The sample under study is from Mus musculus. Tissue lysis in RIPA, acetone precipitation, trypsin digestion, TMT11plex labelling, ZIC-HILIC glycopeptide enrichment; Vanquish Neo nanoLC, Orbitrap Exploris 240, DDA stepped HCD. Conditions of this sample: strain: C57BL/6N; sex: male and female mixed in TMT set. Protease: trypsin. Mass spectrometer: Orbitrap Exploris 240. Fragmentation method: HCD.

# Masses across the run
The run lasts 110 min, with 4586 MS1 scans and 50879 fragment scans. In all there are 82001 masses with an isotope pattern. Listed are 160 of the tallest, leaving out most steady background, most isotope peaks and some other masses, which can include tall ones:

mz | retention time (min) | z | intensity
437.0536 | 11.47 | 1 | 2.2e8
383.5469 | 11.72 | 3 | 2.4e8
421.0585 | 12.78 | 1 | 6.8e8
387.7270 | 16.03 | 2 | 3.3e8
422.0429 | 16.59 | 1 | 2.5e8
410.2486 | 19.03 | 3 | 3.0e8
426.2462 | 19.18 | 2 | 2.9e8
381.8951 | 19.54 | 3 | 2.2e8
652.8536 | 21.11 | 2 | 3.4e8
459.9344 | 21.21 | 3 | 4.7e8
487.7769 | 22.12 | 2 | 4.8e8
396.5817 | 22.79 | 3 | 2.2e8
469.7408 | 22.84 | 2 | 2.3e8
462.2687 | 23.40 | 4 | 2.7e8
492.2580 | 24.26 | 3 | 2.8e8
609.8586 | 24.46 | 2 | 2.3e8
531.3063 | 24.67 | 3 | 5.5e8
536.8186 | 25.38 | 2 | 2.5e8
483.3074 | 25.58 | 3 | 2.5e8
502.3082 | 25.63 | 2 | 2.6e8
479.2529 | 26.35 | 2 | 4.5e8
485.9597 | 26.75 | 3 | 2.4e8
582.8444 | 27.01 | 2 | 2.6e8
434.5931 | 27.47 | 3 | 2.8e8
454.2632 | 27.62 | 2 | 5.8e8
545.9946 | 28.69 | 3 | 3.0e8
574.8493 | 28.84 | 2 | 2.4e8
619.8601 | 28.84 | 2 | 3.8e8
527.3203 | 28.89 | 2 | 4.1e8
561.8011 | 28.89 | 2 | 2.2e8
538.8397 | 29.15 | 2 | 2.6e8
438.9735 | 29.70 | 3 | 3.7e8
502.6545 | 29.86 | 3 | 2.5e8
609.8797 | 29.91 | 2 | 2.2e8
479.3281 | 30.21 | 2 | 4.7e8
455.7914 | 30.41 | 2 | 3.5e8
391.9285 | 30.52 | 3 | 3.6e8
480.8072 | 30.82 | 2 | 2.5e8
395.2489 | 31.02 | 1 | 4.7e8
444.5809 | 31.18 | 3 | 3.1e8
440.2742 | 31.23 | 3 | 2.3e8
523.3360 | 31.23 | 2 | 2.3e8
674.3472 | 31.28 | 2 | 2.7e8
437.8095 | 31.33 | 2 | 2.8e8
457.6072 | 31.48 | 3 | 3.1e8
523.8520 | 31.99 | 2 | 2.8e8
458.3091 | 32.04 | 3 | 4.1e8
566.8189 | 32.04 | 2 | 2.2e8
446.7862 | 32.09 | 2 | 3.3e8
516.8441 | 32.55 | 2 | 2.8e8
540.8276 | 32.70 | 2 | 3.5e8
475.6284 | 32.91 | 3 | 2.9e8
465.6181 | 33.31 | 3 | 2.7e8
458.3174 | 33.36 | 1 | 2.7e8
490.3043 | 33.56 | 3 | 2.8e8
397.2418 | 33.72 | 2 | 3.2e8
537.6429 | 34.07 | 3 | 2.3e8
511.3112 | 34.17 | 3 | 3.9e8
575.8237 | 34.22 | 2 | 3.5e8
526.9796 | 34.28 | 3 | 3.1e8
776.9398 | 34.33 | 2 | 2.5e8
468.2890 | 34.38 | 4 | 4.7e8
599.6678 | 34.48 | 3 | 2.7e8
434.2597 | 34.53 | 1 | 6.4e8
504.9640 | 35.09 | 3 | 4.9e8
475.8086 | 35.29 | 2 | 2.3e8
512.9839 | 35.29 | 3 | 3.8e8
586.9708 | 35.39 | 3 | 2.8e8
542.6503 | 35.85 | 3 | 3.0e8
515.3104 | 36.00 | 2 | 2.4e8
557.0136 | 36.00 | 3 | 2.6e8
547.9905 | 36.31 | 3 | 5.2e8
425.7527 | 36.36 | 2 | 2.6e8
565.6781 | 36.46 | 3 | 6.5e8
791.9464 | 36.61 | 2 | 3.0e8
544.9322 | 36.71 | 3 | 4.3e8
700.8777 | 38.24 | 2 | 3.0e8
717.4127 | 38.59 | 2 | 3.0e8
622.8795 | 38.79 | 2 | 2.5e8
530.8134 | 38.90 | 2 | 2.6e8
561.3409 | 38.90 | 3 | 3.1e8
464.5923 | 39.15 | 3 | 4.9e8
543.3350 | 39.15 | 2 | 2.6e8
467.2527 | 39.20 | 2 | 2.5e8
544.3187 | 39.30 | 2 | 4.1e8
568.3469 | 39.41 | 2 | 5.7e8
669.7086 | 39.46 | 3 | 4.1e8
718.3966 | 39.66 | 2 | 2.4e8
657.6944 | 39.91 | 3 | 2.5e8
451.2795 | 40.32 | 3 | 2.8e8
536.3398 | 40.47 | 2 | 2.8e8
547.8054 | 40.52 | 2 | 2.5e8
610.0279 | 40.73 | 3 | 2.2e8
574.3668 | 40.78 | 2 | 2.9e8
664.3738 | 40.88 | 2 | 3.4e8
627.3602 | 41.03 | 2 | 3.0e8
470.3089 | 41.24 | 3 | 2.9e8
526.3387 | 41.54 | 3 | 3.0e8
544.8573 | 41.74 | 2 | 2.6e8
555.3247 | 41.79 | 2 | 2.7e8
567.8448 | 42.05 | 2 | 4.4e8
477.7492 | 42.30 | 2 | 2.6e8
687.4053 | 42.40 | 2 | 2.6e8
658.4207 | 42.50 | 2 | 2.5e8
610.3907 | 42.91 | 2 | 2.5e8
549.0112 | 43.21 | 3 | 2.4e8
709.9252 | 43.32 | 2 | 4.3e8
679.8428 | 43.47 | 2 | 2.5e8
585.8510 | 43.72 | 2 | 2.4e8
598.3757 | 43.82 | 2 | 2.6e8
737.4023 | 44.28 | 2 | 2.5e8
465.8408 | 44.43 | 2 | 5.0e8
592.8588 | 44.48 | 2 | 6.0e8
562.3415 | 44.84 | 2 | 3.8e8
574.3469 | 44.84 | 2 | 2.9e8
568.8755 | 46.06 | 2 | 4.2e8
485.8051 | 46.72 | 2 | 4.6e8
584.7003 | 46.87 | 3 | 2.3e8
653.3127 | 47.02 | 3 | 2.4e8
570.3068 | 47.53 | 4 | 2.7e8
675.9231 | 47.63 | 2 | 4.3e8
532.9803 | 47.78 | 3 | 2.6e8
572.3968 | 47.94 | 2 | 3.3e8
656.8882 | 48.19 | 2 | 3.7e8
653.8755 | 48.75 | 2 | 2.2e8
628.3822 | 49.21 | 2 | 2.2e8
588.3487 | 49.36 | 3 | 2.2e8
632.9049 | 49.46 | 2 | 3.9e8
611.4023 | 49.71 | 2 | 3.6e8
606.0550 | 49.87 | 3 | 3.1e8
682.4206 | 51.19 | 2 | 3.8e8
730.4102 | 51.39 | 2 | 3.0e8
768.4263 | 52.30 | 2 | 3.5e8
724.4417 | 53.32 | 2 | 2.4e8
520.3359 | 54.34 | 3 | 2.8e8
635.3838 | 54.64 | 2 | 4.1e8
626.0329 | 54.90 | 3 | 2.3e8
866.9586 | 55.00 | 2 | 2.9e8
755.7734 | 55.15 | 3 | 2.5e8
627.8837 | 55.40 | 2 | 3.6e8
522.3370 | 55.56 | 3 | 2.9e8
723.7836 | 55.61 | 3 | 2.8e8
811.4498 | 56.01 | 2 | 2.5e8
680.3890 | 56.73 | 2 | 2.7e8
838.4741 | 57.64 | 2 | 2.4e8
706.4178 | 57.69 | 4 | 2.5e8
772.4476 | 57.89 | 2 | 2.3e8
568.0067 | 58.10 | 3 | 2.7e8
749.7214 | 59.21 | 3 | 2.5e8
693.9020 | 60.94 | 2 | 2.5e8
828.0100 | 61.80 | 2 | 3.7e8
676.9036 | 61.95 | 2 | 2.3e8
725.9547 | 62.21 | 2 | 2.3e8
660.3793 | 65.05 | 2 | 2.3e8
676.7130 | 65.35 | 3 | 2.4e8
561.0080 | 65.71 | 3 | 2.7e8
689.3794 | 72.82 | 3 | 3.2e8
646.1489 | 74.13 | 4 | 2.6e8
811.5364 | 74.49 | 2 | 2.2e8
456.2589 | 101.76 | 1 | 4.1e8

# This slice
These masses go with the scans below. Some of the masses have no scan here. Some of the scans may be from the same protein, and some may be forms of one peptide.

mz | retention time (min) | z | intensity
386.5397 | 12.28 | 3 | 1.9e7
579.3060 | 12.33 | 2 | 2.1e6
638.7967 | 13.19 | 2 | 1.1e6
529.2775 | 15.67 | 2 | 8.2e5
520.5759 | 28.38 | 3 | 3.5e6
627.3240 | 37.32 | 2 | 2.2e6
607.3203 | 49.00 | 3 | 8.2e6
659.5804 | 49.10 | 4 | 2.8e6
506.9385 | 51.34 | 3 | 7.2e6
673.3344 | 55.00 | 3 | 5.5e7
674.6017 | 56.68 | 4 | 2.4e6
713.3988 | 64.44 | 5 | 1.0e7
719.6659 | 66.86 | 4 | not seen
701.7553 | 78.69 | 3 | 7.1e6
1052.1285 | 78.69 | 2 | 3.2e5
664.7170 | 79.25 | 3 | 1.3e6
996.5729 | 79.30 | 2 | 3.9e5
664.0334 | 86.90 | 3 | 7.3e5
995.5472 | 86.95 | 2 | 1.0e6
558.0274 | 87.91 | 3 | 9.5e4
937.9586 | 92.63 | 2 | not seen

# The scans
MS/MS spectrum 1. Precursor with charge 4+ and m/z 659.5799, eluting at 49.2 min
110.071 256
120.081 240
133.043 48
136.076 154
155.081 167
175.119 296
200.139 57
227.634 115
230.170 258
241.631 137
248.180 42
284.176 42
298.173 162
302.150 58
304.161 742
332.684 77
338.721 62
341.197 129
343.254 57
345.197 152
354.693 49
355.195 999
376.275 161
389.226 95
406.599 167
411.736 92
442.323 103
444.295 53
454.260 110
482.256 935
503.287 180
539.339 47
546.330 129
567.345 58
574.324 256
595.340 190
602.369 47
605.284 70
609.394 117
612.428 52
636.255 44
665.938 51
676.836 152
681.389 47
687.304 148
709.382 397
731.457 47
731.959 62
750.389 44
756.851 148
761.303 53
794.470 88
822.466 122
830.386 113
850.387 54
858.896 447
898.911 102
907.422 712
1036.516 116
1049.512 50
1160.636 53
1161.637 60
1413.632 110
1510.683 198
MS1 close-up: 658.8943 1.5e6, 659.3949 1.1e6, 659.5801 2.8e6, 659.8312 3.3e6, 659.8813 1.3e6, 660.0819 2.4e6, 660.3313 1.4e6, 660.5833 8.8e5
Suggested sequence: (+229.16)-DHINLPGFC(+57.02)GQNPLRGPNDER
Confidence: 99%
Source protein: Purine nucleoside phosphorylase (Pnp, P23492)
Annotation: 355.20 [b4²⁺] | 482.26 [b2] | 304.16 [y2] | 907.42 [y16²⁺] | 858.90 [y15²⁺] | 709.38 [b4] | 175.12 [y1] | 230.17 [intact tag] | 110.07 [imm H] | 120.08 [imm F] | 595.34 [b3] | 155.08 [internal PG] | 298.17 [b3²⁺] | 676.84 [y12²⁺] | 345.20 [b1] | 687.30 [y6] | 756.85 [y13²⁺] | 241.63 [b2²⁺] | 822.47 [b5] | 1036.52 [y9-NH3] | 830.39 [y14²⁺] | 454.26 [a2] | 898.91 [y16-NH3²⁺] | 411.74 [b5²⁺] | 794.47 [a5] | 605.28 [y16³⁺] | 567.35 [a3] | 302.15 [internal PGF] | 850.39 [y15-NH3²⁺] | 133.04 [imm C(cam)] | 681.39 [a4]

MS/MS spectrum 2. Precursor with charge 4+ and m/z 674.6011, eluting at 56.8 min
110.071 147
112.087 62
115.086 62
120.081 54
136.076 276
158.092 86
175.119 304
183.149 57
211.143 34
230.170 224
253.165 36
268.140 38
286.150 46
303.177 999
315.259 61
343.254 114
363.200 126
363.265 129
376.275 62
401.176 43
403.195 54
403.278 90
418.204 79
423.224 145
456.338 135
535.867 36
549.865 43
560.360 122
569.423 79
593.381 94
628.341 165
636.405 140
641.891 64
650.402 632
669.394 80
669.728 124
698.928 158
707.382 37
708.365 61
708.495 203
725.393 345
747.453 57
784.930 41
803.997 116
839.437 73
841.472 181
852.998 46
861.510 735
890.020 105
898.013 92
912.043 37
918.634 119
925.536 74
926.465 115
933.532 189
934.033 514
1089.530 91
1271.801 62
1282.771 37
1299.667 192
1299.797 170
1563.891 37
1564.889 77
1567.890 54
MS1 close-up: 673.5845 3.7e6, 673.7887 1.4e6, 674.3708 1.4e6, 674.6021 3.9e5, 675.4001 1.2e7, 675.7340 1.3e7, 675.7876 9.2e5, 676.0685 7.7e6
Suggested sequence: no peptide assigned

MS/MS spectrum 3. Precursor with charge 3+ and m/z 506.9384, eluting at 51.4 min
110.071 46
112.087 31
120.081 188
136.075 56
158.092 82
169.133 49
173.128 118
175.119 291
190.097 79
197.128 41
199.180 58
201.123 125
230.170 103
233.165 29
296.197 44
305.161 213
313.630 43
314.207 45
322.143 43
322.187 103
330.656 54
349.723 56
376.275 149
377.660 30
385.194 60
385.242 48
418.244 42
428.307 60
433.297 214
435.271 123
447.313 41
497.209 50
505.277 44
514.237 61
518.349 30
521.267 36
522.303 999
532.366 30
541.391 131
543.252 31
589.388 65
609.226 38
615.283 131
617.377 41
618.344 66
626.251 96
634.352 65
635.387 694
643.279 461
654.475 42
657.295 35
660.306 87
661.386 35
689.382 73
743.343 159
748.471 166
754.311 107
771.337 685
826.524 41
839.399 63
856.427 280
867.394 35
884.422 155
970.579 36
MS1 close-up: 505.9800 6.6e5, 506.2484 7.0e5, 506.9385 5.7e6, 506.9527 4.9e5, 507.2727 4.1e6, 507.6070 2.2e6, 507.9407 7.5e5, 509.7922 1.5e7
Suggested sequence: no peptide assigned

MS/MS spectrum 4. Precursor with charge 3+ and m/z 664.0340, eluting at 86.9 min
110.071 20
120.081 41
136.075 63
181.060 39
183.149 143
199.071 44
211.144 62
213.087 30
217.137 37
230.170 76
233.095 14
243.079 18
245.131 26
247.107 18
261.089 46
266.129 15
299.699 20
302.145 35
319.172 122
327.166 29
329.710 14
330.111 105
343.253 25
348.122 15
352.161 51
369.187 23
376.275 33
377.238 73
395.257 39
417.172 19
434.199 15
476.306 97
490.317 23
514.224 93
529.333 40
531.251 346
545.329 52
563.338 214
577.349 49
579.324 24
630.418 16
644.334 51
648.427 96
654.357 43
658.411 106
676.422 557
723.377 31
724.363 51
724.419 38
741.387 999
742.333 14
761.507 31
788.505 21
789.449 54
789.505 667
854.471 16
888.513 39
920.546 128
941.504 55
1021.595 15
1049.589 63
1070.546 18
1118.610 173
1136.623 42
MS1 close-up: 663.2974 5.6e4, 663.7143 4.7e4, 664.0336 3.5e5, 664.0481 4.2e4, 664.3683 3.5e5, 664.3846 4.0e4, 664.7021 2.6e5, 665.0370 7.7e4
Suggested sequence: (+229.16)-FVSILMESIPLPDRGS
Confidence: 99%
Source protein: Purine nucleoside phosphorylase (Pnp, P23492)
Annotation: 741.39 [y7] | 789.51 [b5] | 676.42 [b4] | 531.25 [y5] | 563.34 [b3] | 1118.61 [b8-H2O] | 183.15 [internal IP-CO] | 920.55 [b6] | 319.17 [y3] | 658.41 [b4-H2O] | 330.11 [internal MES-H2O] | 476.31 [b2] | 648.43 [a4] | 514.22 [y5-NH3] | 230.17 [intact tag] | 377.24 [b1] | 1049.59 [b7] | 211.14 [internal IP] | 941.50 [y9] | 545.33 [b3-H2O] | 724.36 [y7-NH3] | 644.33 [y6] | 261.09 [internal ME] | 1136.62 [b8] | 120.08 [imm F] | 217.14 [internal LM-CO] | 302.15 [y3-NH3] | 761.51 [a5] | 723.38 [y7-H2O] | 213.09 [internal PD] | 245.13 [internal LM] | 579.32 [internal PLPDR] | 369.19 [internal PDR] | 417.17 [y4-NH3] | 1070.55 [y10] | 243.08 [internal ME-H2O] | 854.47 [y8] | 1021.60 [a7] | 266.13 [y5²⁺] | 348.12 [internal MES] | 434.20 [y4] | 233.10 [internal ME-CO]
Likely also present: (+229.16)-IWPYVYTLFSNK(+229.16), 3+, precursor 663.71. Ions: 376.28 [y1] | 490.32 [y2] | 529.33 [b2] | 577.35 [y3] | 724.42 [y4] | 789.45 [b4] | 888.51 [b5]

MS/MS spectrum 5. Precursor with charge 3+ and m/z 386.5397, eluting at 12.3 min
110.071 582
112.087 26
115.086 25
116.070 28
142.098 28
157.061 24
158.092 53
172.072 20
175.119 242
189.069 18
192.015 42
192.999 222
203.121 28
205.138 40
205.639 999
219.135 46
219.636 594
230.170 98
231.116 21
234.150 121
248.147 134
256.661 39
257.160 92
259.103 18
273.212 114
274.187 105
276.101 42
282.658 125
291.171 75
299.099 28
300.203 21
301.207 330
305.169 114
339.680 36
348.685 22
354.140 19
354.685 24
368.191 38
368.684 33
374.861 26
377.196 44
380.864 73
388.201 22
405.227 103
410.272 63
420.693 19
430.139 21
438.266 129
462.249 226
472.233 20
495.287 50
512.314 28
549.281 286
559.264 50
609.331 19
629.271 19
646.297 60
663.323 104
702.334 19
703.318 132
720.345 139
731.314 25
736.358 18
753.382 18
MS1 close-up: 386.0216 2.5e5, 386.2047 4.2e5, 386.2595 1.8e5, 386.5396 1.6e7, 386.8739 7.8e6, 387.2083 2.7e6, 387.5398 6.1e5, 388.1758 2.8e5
Suggested sequence: (+229.16)-AHGNSGMVR
Confidence: 99%
Source protein: Large ribosomal subunit protein eL33 (Rpl35a, O55142)
Annotation: 219.64 [b2²⁺] | 110.07 [imm H] | 301.21 [b1] | 549.28 [y5] | 175.12 [y1] | 462.25 [y4] | 720.35 [y7] | 248.15 [b3²⁺] | 703.32 [y7-NH3] | 438.27 [b2] | 273.21 [a1] | 305.17 [b4²⁺] | 274.19 [y2] | 663.32 [y6] | 405.23 [y3] | 230.17 [intact tag] | 257.16 [y2-NH3] | 380.86 [p-NH3³⁺] | 410.27 [a2] | 646.30 [y6-NH3] | 158.09 [y1-NH3] | 495.29 [b3] | 377.20 [b6²⁺] | 276.10 [internal SGM] | 368.19 [b6-H2O²⁺] | 339.68 [b5-H2O²⁺] | 368.68 [b6-NH3²⁺] | 203.12 [internal MV-CO] | 112.09 [imm R-NH3] | 348.69 [b5²⁺] | 388.20 [y3-NH3] | 231.12 [internal MV] | 172.07 [internal GN] | 609.33 [b4] | 420.69 [y8-NH3²⁺] | 702.33 [y7-H2O] | 736.36 [b6-NH3] | 753.38 [b6] | 189.07 [internal GM] | 259.10 [internal GNS]

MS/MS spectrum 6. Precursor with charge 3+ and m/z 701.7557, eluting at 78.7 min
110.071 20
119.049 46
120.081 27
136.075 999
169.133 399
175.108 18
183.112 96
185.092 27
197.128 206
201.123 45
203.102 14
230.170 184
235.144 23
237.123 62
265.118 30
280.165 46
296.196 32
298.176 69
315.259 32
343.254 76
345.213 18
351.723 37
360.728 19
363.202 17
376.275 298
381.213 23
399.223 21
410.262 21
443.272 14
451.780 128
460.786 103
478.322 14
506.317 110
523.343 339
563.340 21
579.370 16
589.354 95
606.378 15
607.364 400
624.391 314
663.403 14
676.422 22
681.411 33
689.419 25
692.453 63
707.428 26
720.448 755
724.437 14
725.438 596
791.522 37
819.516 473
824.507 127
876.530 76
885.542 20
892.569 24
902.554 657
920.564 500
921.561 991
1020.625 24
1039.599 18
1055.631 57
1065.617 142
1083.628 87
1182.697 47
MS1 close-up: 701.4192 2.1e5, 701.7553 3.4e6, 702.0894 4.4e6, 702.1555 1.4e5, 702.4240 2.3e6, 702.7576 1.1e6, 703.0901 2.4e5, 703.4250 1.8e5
Suggested sequence: (+229.16)-LYTLVTYVPVTTFK(+229.16)
Confidence: 99%
Source protein: Large ribosomal subunit protein eL31 (Rpl31, P62900)
Annotation: 136.08 [imm Y] | 921.56 [y6] | 720.45 [b4] | 902.55 [b6-H2O] | 725.44 [y4] | 920.56 [b6] | 819.52 [b5] | 607.36 [b3] | 169.13 [internal VP-CO] | 523.34 [y2] | 624.39 [y3] | 376.28 [y1] | 197.13 [internal VP] | 230.17 [intact tag] | 1065.62 [b7-H2O] | 824.51 [y5] | 506.32 [b2] | 183.11 [internal VT-H2O] | 589.35 [b3-H2O] | 1083.63 [b7] | 343.25 [b1] | 298.18 [internal PVT] | 692.45 [a4] | 237.12 [internal YT-CO] | 1055.63 [a7] | 1182.70 [b8] | 280.17 [internal PVT-H2O] | 201.12 [internal VT] | 791.52 [a5] | 296.20 [internal VPV] | 315.26 [a1] | 265.12 [internal YT] | 185.09 [internal TT-H2O] | 120.08 [imm F] | 707.43 [y4-H2O] | 1020.63 [y7] | 892.57 [a6] | 399.22 [internal PVTT] | 175.11 [internal TT-CO] | 579.37 [a3] | 606.38 [y3-H2O] | 478.32 [a2] | 203.10 [internal TT]

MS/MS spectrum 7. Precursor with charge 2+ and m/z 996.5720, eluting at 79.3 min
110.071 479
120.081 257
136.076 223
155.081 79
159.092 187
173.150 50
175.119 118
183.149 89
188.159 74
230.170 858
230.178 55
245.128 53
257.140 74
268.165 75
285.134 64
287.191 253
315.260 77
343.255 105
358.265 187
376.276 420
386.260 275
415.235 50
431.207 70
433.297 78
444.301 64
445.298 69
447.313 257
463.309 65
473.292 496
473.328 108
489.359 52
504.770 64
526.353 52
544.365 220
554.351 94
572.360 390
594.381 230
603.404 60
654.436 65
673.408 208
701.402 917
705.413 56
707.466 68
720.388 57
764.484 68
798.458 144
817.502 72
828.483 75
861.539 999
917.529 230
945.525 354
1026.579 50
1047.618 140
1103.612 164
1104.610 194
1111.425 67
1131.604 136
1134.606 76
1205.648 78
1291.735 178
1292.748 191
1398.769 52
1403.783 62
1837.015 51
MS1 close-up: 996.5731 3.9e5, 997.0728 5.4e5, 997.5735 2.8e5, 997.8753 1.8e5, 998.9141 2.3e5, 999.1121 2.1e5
Suggested sequence: (+229.16)-GVSVEPFWPGLFAK(+229.16)
Confidence: 99%
Source protein: Large ribosomal subunit protein P1 (Rplp1, P47955)
Annotation: 861.54 [y6] | 701.40 [b5] | 230.17 [intact tag] | 473.29 [b3] | 376.28 [y1] | 572.36 [b4] | 945.53 [b7] | 386.26 [b2] | 120.08 [imm F] | 447.31 [y2] | 287.19 [b1] | 594.38 [y3] | 917.53 [a7] | 544.37 [a4] | 673.41 [a5] | 1104.61 [a8 iso1] | 1292.75 [y9 iso1] | 358.27 [a2] | 159.09 [imm W] | 1291.74 [y9] | 1103.61 [a8] | 798.46 [b6] | 1047.62 [y7] | 1131.60 [b8] | 554.35 [b4-H2O] | 155.08 [internal PG] | 268.17 [internal PGL] | 431.21 [internal PFW] | 445.30 [a3] | 707.47 [y4] | 764.48 [y5] | 245.13 [internal PF] | 1398.77 [b11] | 415.24 [internal PGLF]

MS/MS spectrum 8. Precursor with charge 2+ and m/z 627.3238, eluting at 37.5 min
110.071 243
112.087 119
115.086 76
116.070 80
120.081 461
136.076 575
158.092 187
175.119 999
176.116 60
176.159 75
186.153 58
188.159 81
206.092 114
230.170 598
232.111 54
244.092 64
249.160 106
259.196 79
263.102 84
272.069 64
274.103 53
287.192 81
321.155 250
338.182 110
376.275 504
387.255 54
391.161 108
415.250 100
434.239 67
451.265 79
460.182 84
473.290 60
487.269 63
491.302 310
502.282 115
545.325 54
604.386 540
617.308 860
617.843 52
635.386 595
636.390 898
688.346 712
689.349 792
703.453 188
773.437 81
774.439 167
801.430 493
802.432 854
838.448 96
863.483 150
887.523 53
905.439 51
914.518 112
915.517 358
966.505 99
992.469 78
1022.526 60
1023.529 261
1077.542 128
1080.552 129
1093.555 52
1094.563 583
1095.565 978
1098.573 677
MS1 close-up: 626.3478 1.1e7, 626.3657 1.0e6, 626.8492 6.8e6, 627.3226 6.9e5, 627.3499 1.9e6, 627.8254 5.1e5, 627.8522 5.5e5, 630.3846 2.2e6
Suggested sequence: FDQC(+57.02)VLDK(+229.16)
Confidence: 99%
Source protein: NADH dehydrogenase [ubiquinone] 1 alpha subcomplex subunit 8 (Ndufa8, Q9DCJ5)
Annotation: 230.17 [intact tag] | 604.39 [y3] | 376.28 [y1] | 120.08 [imm F] | 491.30 [y2] | 703.45 [y4] | 863.48 [y5] | 391.16 [b3] | 263.10 [b2] | 487.27 [y6-H2O²⁺] | 473.29 [y2-H2O]

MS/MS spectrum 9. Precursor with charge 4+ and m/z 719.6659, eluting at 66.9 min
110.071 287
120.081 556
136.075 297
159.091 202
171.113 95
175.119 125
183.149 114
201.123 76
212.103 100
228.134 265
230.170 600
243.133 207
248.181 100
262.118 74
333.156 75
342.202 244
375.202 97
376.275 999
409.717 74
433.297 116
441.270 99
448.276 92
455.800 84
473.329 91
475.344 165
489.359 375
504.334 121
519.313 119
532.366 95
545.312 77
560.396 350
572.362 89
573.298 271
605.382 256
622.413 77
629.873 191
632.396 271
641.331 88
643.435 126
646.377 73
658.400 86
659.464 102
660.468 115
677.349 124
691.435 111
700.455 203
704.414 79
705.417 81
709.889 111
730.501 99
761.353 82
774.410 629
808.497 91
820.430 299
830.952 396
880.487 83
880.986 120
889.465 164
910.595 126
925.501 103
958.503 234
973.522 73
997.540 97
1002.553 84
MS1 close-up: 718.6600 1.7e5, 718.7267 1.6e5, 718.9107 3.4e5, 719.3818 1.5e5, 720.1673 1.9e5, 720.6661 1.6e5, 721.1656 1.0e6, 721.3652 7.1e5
Suggested sequence: (+229.16)-K(+229.16)LGGTIDDC(+57.02)ELVEGLVLTQK(+229.16)
Confidence: 99%
Source protein: T-complex protein 1 subunit delta (Cct4, P80315)
Annotation: 376.28 [y1] | 774.41 [b10²⁺] | 230.17 [intact tag] | 830.95 [b11²⁺] | 228.13 [internal LGG] | 605.38 [y3] | 342.20 [internal ELV] | 700.46 [y4-H2O] | 629.87 [b8²⁺] | 504.33 [y2] | 880.99 [b12²⁺ iso1] | 709.89 [b9²⁺] | 572.36 [b7²⁺] | 880.49 [b12²⁺] | 973.52 [b14²⁺]

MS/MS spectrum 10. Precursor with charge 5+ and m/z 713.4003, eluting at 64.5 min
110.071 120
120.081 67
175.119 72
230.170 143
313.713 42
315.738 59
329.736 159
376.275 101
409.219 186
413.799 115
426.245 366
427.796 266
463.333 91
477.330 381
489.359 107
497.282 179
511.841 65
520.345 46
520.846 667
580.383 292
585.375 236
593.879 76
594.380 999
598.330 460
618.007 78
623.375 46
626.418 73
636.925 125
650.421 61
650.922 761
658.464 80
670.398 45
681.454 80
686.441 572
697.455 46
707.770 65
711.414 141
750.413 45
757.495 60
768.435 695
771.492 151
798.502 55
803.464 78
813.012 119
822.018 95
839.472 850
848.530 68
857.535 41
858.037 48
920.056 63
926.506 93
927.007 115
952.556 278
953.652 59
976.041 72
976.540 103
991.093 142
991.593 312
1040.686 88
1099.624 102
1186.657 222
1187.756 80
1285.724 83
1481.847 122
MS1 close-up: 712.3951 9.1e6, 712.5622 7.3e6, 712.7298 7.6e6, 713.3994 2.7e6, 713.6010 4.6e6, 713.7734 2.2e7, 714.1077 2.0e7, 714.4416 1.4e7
Suggested sequence: (+229.16)-WLLQHTEYRPQVAVIC(+57.02)GSGLGGLTAHLK(+229.16)
Confidence: 90%
Source protein: Purine nucleoside phosphorylase (Pnp, P23492)
Annotation: 230.17 [intact tag] | 110.07 [imm H] | 927.01 [b13²⁺ iso1] | 489.36 [y2] | 976.54 [b14²⁺ iso1] | 376.28 [y1] | 926.51 [b13²⁺] | 618.01 [b13³⁺] | 626.42 [y3] | 976.04 [b14²⁺] | 798.50 [y5] | 697.46 [y4] | 670.40 [y12²⁺] | 750.41 [y13²⁺] | 313.71 [y3²⁺]

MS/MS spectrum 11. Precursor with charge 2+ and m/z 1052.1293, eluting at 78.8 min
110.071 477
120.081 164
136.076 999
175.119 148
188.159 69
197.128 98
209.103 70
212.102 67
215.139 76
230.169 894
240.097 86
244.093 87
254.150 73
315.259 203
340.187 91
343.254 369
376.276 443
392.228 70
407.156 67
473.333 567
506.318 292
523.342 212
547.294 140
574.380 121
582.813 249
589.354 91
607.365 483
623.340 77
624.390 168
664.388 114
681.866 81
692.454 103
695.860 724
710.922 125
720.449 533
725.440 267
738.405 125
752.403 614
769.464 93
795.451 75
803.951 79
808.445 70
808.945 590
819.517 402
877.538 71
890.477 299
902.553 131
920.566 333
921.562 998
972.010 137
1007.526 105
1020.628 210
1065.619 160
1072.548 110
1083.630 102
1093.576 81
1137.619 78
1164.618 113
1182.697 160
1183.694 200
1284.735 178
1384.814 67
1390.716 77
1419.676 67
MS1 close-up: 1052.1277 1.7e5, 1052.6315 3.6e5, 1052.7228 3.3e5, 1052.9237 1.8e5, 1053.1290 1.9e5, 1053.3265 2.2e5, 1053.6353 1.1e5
Same neutral mass as scan 6, at another charge and at about the same time. Shared peaks include scan 6's b7, b8, y1, y2, y3, y4, y6 and y7.
Suggested sequence: (+229.16)-LYTLVTYVPVTTFK(+229.16)
Confidence: 99%
Source protein: Large ribosomal subunit protein eL31 (Rpl31, P62900)
Annotation: 136.08 [imm Y] | 921.56 [y6] | 230.17 [intact tag] | 720.45 [b4] | 607.37 [b3] | 376.28 [y1] | 819.52 [b5] | 343.25 [b1] | 920.57 [b6] | 506.32 [b2] | 725.44 [y4] | 523.34 [y2] | 1020.63 [y7] | 315.26 [a1] | 1183.69 [y8] | 1284.74 [y9] | 624.39 [y3] | 120.08 [imm F] | 1182.70 [b8] | 1065.62 [b7-H2O] | 902.55 [b6-H2O] | 692.45 [a4] | 1083.63 [b7] | 197.13 [internal VP] | 589.35 [b3-H2O] | 215.14 [internal TL]

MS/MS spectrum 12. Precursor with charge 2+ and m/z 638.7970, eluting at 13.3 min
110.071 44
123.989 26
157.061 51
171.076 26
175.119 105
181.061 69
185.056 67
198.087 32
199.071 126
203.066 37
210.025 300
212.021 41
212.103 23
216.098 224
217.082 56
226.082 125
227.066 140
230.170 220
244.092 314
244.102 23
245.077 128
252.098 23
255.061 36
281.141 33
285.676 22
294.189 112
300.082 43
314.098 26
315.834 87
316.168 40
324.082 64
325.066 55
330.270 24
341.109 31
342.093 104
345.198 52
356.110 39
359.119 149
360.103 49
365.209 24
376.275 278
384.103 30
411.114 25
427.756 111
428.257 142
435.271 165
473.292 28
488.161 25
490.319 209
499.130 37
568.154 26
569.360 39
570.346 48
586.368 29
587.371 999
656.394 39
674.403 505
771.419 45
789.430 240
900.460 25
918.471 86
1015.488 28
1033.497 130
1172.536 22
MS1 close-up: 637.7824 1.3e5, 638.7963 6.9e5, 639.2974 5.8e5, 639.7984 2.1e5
Suggested sequence: NEDEDSPNK(+229.16)
Confidence: 99%
Source protein: Large ribosomal subunit protein eL31 (Rpl31, P62900)
Annotation: 587.37 [y3] | 674.40 [y4] | 244.09 [b2] | 376.28 [y1] | 789.43 [y5] | 216.10 [a2] | 230.17 [intact tag] | 490.32 [y2] | 359.12 [b3] | 227.07 [b2-NH3] | 1033.50 [y7] | 245.08 [internal ED] | 226.08 [b2-H2O] | 342.09 [b3-NH3] | 918.47 [y6] | 185.06 [internal DS-H2O] | 217.08 [internal ED-CO] | 360.10 [internal DED] | 570.35 [y3-NH3] | 771.42 [y5-H2O] | 656.39 [y4-H2O] | 569.36 [y3-H2O] | 203.07 [internal DS] | 341.11 [b3-H2O] | 1015.49 [y7-H2O] | 473.29 [y2-NH3] | 488.16 [b4] | 900.46 [y6-H2O] | 212.10 [internal PN]

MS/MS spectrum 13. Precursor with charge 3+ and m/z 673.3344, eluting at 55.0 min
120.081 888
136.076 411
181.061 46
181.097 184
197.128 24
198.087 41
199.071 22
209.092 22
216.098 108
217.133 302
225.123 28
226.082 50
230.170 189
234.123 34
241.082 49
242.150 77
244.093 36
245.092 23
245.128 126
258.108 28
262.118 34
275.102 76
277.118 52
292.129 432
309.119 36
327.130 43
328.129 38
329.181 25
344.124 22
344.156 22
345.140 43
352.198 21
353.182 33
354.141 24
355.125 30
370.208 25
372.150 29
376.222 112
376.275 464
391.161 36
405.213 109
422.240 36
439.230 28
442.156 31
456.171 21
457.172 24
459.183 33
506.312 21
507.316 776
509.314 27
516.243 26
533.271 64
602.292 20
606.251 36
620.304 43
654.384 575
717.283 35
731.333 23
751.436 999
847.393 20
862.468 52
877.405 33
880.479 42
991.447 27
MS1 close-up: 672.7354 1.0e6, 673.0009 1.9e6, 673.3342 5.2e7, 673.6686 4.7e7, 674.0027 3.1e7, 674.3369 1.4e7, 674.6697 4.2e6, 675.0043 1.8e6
Suggested sequence: no reliable match

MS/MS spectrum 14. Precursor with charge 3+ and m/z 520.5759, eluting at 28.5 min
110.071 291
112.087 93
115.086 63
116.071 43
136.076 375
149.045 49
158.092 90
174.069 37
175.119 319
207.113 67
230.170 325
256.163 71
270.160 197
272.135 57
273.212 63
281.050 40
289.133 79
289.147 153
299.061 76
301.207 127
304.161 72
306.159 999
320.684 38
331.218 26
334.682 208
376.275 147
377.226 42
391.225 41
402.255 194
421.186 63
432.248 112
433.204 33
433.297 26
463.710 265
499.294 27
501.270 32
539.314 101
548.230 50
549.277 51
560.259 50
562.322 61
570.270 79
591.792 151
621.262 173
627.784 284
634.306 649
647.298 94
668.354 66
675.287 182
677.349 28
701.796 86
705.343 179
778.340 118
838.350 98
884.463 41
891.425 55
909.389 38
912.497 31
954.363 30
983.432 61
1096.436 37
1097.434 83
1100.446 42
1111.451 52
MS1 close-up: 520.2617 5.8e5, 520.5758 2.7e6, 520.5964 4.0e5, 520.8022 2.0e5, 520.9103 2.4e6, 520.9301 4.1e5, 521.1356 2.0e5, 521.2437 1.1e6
Suggested sequence: (+229.16)-AMSDAYDRDMR
Confidence: 99%
Source protein: Purine nucleoside phosphorylase (Pnp, P23492)
Annotation: 306.16 [y2] | 634.31 [b4] | 136.08 [imm Y] | 230.17 [intact tag] | 175.12 [y1] | 627.78 [b9²⁺] | 463.71 [y7²⁺] | 675.29 [y5-NH3] | 705.34 [b5] | 289.15 [y4²⁺] | 301.21 [b1] | 432.25 [b2] | 838.35 [y6-NH3] | 112.09 [imm R-NH3] | 158.09 [y1-NH3] | 570.27 [b8²⁺] | 289.13 [y2-NH3] | 273.21 [a1] | 421.19 [y3] | 983.43 [b7] | 272.14 [internal DR] | 1111.45 [y9-NH3] | 560.26 [y4-NH3] | 909.39 [y7-NH3] | 501.27 [b3-H2O] | 677.35 [a5]

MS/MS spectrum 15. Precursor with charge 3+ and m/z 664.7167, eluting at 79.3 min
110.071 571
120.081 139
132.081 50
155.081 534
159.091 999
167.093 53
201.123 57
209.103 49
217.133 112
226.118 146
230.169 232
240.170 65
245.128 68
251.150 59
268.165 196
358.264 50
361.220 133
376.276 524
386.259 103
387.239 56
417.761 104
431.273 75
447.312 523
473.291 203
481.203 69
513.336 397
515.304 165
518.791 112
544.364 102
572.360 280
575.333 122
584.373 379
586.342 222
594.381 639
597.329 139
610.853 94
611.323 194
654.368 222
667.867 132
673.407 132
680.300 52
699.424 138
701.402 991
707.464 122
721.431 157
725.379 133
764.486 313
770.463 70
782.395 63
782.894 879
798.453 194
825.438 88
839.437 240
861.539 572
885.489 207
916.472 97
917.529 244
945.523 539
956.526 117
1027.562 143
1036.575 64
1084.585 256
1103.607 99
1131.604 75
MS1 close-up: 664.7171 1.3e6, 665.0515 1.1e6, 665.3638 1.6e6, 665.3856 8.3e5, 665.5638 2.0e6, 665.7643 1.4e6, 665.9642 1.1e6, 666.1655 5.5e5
Same neutral mass as scan 7, in a different charge state and at about the same time. Shared peaks include scan 7's b7, b8, y1, y2, y3, y4, y5 and y6.
Suggested sequence: (+229.16)-GVSVEPFWPGLFAK(+229.16)
Confidence: 99%
Source protein: Large ribosomal subunit protein P1 (Rplp1, P47955)
Annotation: 159.09 [imm W] | 701.40 [b5] | 594.38 [y3] | 861.54 [y6] | 945.52 [b7] | 155.08 [internal PG] | 376.28 [y1] | 447.31 [y2] | 764.49 [y5] | 572.36 [b4] | 917.53 [a7] | 230.17 [intact tag] | 473.29 [b3] | 268.17 [internal PGL] | 798.45 [b6] | 120.08 [imm F] | 673.41 [a5] | 707.46 [y4] | 217.13 [internal PF-CO] | 386.26 [b2] | 544.36 [a4] | 1103.61 [a8] | 1131.60 [b8] | 431.27 [y6²⁺] | 770.46 [a6] | 245.13 [internal PF] | 358.26 [a2]

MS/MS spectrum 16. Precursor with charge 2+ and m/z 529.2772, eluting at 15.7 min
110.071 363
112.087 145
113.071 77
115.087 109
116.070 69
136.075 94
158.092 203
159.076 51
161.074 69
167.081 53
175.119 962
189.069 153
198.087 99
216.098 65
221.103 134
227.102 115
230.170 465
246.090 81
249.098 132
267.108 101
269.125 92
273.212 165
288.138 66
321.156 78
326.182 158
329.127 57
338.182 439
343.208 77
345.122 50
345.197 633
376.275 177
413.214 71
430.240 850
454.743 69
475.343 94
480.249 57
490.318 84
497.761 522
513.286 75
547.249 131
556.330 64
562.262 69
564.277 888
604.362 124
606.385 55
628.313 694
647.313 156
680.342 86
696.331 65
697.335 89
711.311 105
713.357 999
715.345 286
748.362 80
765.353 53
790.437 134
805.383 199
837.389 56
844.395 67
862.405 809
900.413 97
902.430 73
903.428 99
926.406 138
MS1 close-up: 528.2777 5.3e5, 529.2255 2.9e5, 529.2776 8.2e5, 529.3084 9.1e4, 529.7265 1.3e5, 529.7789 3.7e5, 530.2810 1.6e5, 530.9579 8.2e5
Suggested sequence: (+229.16)-DPADSPAR
Confidence: 99%
Source protein: Lipase maturation factor 1 (Lmf1, Q3U3R4)
Annotation: 713.36 [y7] | 175.12 [y1] | 430.24 [y4] | 628.31 [b4] | 345.20 [b1] | 230.17 [intact tag] | 715.35 [b5] | 158.09 [y1-NH3] | 326.18 [y3-NH3] | 112.09 [imm R-NH3] | 697.34 [b5-H2O] | 343.21 [y3] | 513.29 [b3] | 413.21 [y4-NH3] | 696.33 [y7-NH3]

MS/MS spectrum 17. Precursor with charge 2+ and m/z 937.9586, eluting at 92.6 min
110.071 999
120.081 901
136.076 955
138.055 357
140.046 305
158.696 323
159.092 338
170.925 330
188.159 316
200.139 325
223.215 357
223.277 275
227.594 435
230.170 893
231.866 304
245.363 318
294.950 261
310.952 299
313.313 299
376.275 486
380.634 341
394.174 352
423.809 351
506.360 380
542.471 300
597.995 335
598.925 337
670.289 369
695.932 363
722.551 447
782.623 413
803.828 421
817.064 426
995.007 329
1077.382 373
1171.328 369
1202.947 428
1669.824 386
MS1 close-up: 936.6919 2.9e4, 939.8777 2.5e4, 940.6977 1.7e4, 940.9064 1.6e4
Suggested sequence: unidentified

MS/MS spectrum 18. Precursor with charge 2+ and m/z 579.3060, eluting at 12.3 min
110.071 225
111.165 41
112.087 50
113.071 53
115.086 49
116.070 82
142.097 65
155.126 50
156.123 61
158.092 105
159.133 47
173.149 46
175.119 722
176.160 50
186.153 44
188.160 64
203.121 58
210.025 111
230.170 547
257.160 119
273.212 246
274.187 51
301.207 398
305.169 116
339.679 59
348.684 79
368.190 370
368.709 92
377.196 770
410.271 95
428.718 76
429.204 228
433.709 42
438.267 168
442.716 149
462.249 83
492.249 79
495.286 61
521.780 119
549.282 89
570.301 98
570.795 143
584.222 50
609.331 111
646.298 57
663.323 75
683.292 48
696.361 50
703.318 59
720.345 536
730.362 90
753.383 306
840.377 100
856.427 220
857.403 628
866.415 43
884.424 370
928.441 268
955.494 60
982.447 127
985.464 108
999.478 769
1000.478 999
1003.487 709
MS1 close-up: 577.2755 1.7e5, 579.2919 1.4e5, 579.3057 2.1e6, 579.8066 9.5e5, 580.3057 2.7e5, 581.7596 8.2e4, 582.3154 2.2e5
Same neutral mass as scan 5, at another charge and at about the same time. Shared peaks include that scan's b6, b6²⁺, y1, y2, y4, y5, y6 and y7.
Suggested sequence: (+229.16)-AHGNSGMVR
Confidence: 99%
Source protein: Large ribosomal subunit protein eL33 (Rpl35a, O55142)
Annotation: 377.20 [b6²⁺] | 175.12 [y1] | 857.40 [y8] | 230.17 [intact tag] | 720.35 [y7] | 301.21 [b1] | 884.42 [b7] | 368.19 [b6-H2O²⁺] | 753.38 [b6] | 273.21 [a1] | 429.20 [y8²⁺] | 110.07 [imm H] | 856.43 [a7] | 438.27 [b2] | 442.72 [b7²⁺] | 570.80 [p-NH3²⁺] | 257.16 [y2-NH3] | 305.17 [b4²⁺] | 609.33 [b4] | 158.09 [y1-NH3] | 840.38 [y8-NH3] | 570.30 [p-H2O²⁺] | 410.27 [a2] | 549.28 [y5] | 462.25 [y4] | 492.25 [b8²⁺] | 348.68 [b5²⁺] | 663.32 [y6] | 495.29 [b3] | 703.32 [y7-NH3] | 339.68 [b5-H2O²⁺] | 646.30 [y6-NH3] | 274.19 [y2] | 696.36 [b5] | 112.09 [imm R-NH3] | 866.42 [b7-H2O] | 433.71 [b7-H2O²⁺]

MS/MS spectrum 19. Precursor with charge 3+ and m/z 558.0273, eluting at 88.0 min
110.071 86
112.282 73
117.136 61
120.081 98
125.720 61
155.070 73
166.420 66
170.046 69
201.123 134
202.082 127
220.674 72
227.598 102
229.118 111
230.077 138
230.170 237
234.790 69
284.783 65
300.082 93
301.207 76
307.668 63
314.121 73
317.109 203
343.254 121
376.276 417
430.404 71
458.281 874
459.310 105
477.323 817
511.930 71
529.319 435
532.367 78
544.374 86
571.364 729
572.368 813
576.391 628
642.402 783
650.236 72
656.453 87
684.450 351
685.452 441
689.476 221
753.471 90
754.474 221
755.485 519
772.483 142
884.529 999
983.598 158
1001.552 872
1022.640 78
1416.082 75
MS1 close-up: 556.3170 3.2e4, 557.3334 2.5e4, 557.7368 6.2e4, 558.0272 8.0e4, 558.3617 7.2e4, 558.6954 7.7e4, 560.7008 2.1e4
Suggested sequence: (+229.16)-ALDLIEVLVTK(+229.16)
Confidence: 99%
Source protein: Myb-binding protein 1A (Mybbp1a, Q7TPV4)
Annotation: 884.53 [b6] | 477.32 [y2] | 642.40 [b4] | 576.39 [y3] | 755.49 [b5] | 529.32 [b3] | 376.28 [y1] | 230.17 [intact tag] | 689.48 [y4] | 983.60 [b7] | 201.12 [internal VT] | 229.12 [internal LD] | 459.31 [y2-H2O] | 301.21 [b1]

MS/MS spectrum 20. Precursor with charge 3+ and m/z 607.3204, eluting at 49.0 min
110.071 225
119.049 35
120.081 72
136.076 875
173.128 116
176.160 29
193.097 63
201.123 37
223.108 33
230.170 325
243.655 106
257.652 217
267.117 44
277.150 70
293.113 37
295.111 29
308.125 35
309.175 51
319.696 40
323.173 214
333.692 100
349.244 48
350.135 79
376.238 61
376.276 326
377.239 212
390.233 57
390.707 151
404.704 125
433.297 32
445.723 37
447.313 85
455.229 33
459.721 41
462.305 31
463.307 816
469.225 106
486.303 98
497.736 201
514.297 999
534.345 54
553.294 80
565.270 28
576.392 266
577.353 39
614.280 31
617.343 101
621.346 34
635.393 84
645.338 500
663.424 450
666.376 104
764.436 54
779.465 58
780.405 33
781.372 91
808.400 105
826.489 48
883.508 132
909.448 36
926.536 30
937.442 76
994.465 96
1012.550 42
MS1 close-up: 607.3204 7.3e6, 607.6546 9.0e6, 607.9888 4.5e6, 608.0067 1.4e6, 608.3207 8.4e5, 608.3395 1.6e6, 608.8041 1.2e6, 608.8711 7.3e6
Suggested sequence: (+229.16)-FHMYEGYSLSK(+229.16)
Confidence: 99%
Source protein: Purine nucleoside phosphorylase (Pnp, P23492)
Annotation: 514.30 [b2] | 136.08 [imm Y] | 463.31 [y2] | 645.34 [b3] | 663.42 [y4] | 376.28 [y1] | 230.17 [intact tag] | 576.39 [y3] | 110.07 [imm H] | 257.65 [b2²⁺] | 323.17 [b3²⁺] | 377.24 [b1] | 497.74 [b6²⁺] | 883.51 [y6] | 404.70 [b4²⁺] | 173.13 [internal SL-CO] | 469.23 [b5²⁺] | 808.40 [b4] | 617.34 [a3] | 486.30 [a2] | 994.47 [b6] | 350.14 [internal YEG] | 937.44 [b5] | 120.08 [imm F] | 826.49 [y5] | 349.24 [a1] | 267.12 [internal MY-CO] | 1012.55 [y7] | 293.11 [internal YE] | 201.12 [internal SL] | 909.45 [a5] | 308.13 [internal GYS] | 780.41 [a4] | 295.11 [internal MY]
Likely also present: (+229.16)-EHGLIFMETSAK(+229.16), 3+, precursor 607.67. Ions: 447.31 [y2] | 534.35 [y3] | 553.29 [b3] | 635.39 [y4] | 666.38 [b4] | 764.44 [y5] | 779.47 [b5] | 926.54 [b6]

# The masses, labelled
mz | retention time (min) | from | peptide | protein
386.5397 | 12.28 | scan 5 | (+229.16)-AHGNSGMVR | Rpl35a
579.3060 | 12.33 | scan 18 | (+229.16)-AHGNSGMVR | Rpl35a
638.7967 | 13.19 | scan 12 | NEDEDSPNK(+229.16) | Rpl31
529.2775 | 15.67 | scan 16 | (+229.16)-DPADSPAR | Lmf1
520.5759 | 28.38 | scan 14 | (+229.16)-AMSDAYDRDMR | Pnp
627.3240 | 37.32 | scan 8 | FDQC(+57.02)VLDK(+229.16) | Ndufa8
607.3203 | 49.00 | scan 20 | (+229.16)-FHMYEGYSLSK(+229.16) | Pnp
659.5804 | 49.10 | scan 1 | (+229.16)-DHINLPGFC(+57.02)GQNPLRGPNDER | Pnp
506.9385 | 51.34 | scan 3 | unknown | -
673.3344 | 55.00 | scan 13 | unknown | -
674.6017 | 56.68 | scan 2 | unknown | -
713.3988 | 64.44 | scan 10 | (+229.16)-WLLQHTEYRPQVAVIC(+57.02)GSGLGGLTAHLK(+229.16) | Pnp
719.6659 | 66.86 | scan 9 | (+229.16)-K(+229.16)LGGTIDDC(+57.02)ELVEGLVLTQK(+229.16) | Cct4
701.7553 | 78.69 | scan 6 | (+229.16)-LYTLVTYVPVTTFK(+229.16) | Rpl31
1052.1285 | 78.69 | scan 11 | (+229.16)-LYTLVTYVPVTTFK(+229.16) | Rpl31
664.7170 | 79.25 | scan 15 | (+229.16)-GVSVEPFWPGLFAK(+229.16) | Rplp1
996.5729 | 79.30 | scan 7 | (+229.16)-GVSVEPFWPGLFAK(+229.16) | Rplp1
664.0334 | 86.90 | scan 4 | (+229.16)-FVSILMESIPLPDRGS | Pnp
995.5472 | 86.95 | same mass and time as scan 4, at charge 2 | (+229.16)-FVSILMESIPLPDRGS | Pnp
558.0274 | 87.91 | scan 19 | (+229.16)-ALDLIEVLVTK(+229.16) | Mybbp1a
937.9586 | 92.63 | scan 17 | unknown | -

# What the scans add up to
- Scans 1, 4, 10, 14 and 20: 5 peptides of Purine nucleoside phosphorylase (Pnp, P23492). These scans cover residues 16-43, 85-95, 134-154, 161-171 and 274-289 of its 289 residues.
- Scans 6, 11 and 12: 2 peptides of Large ribosomal subunit protein eL31 (Rpl31, P62900). These scans cover residues 93-115 of its 125 residues.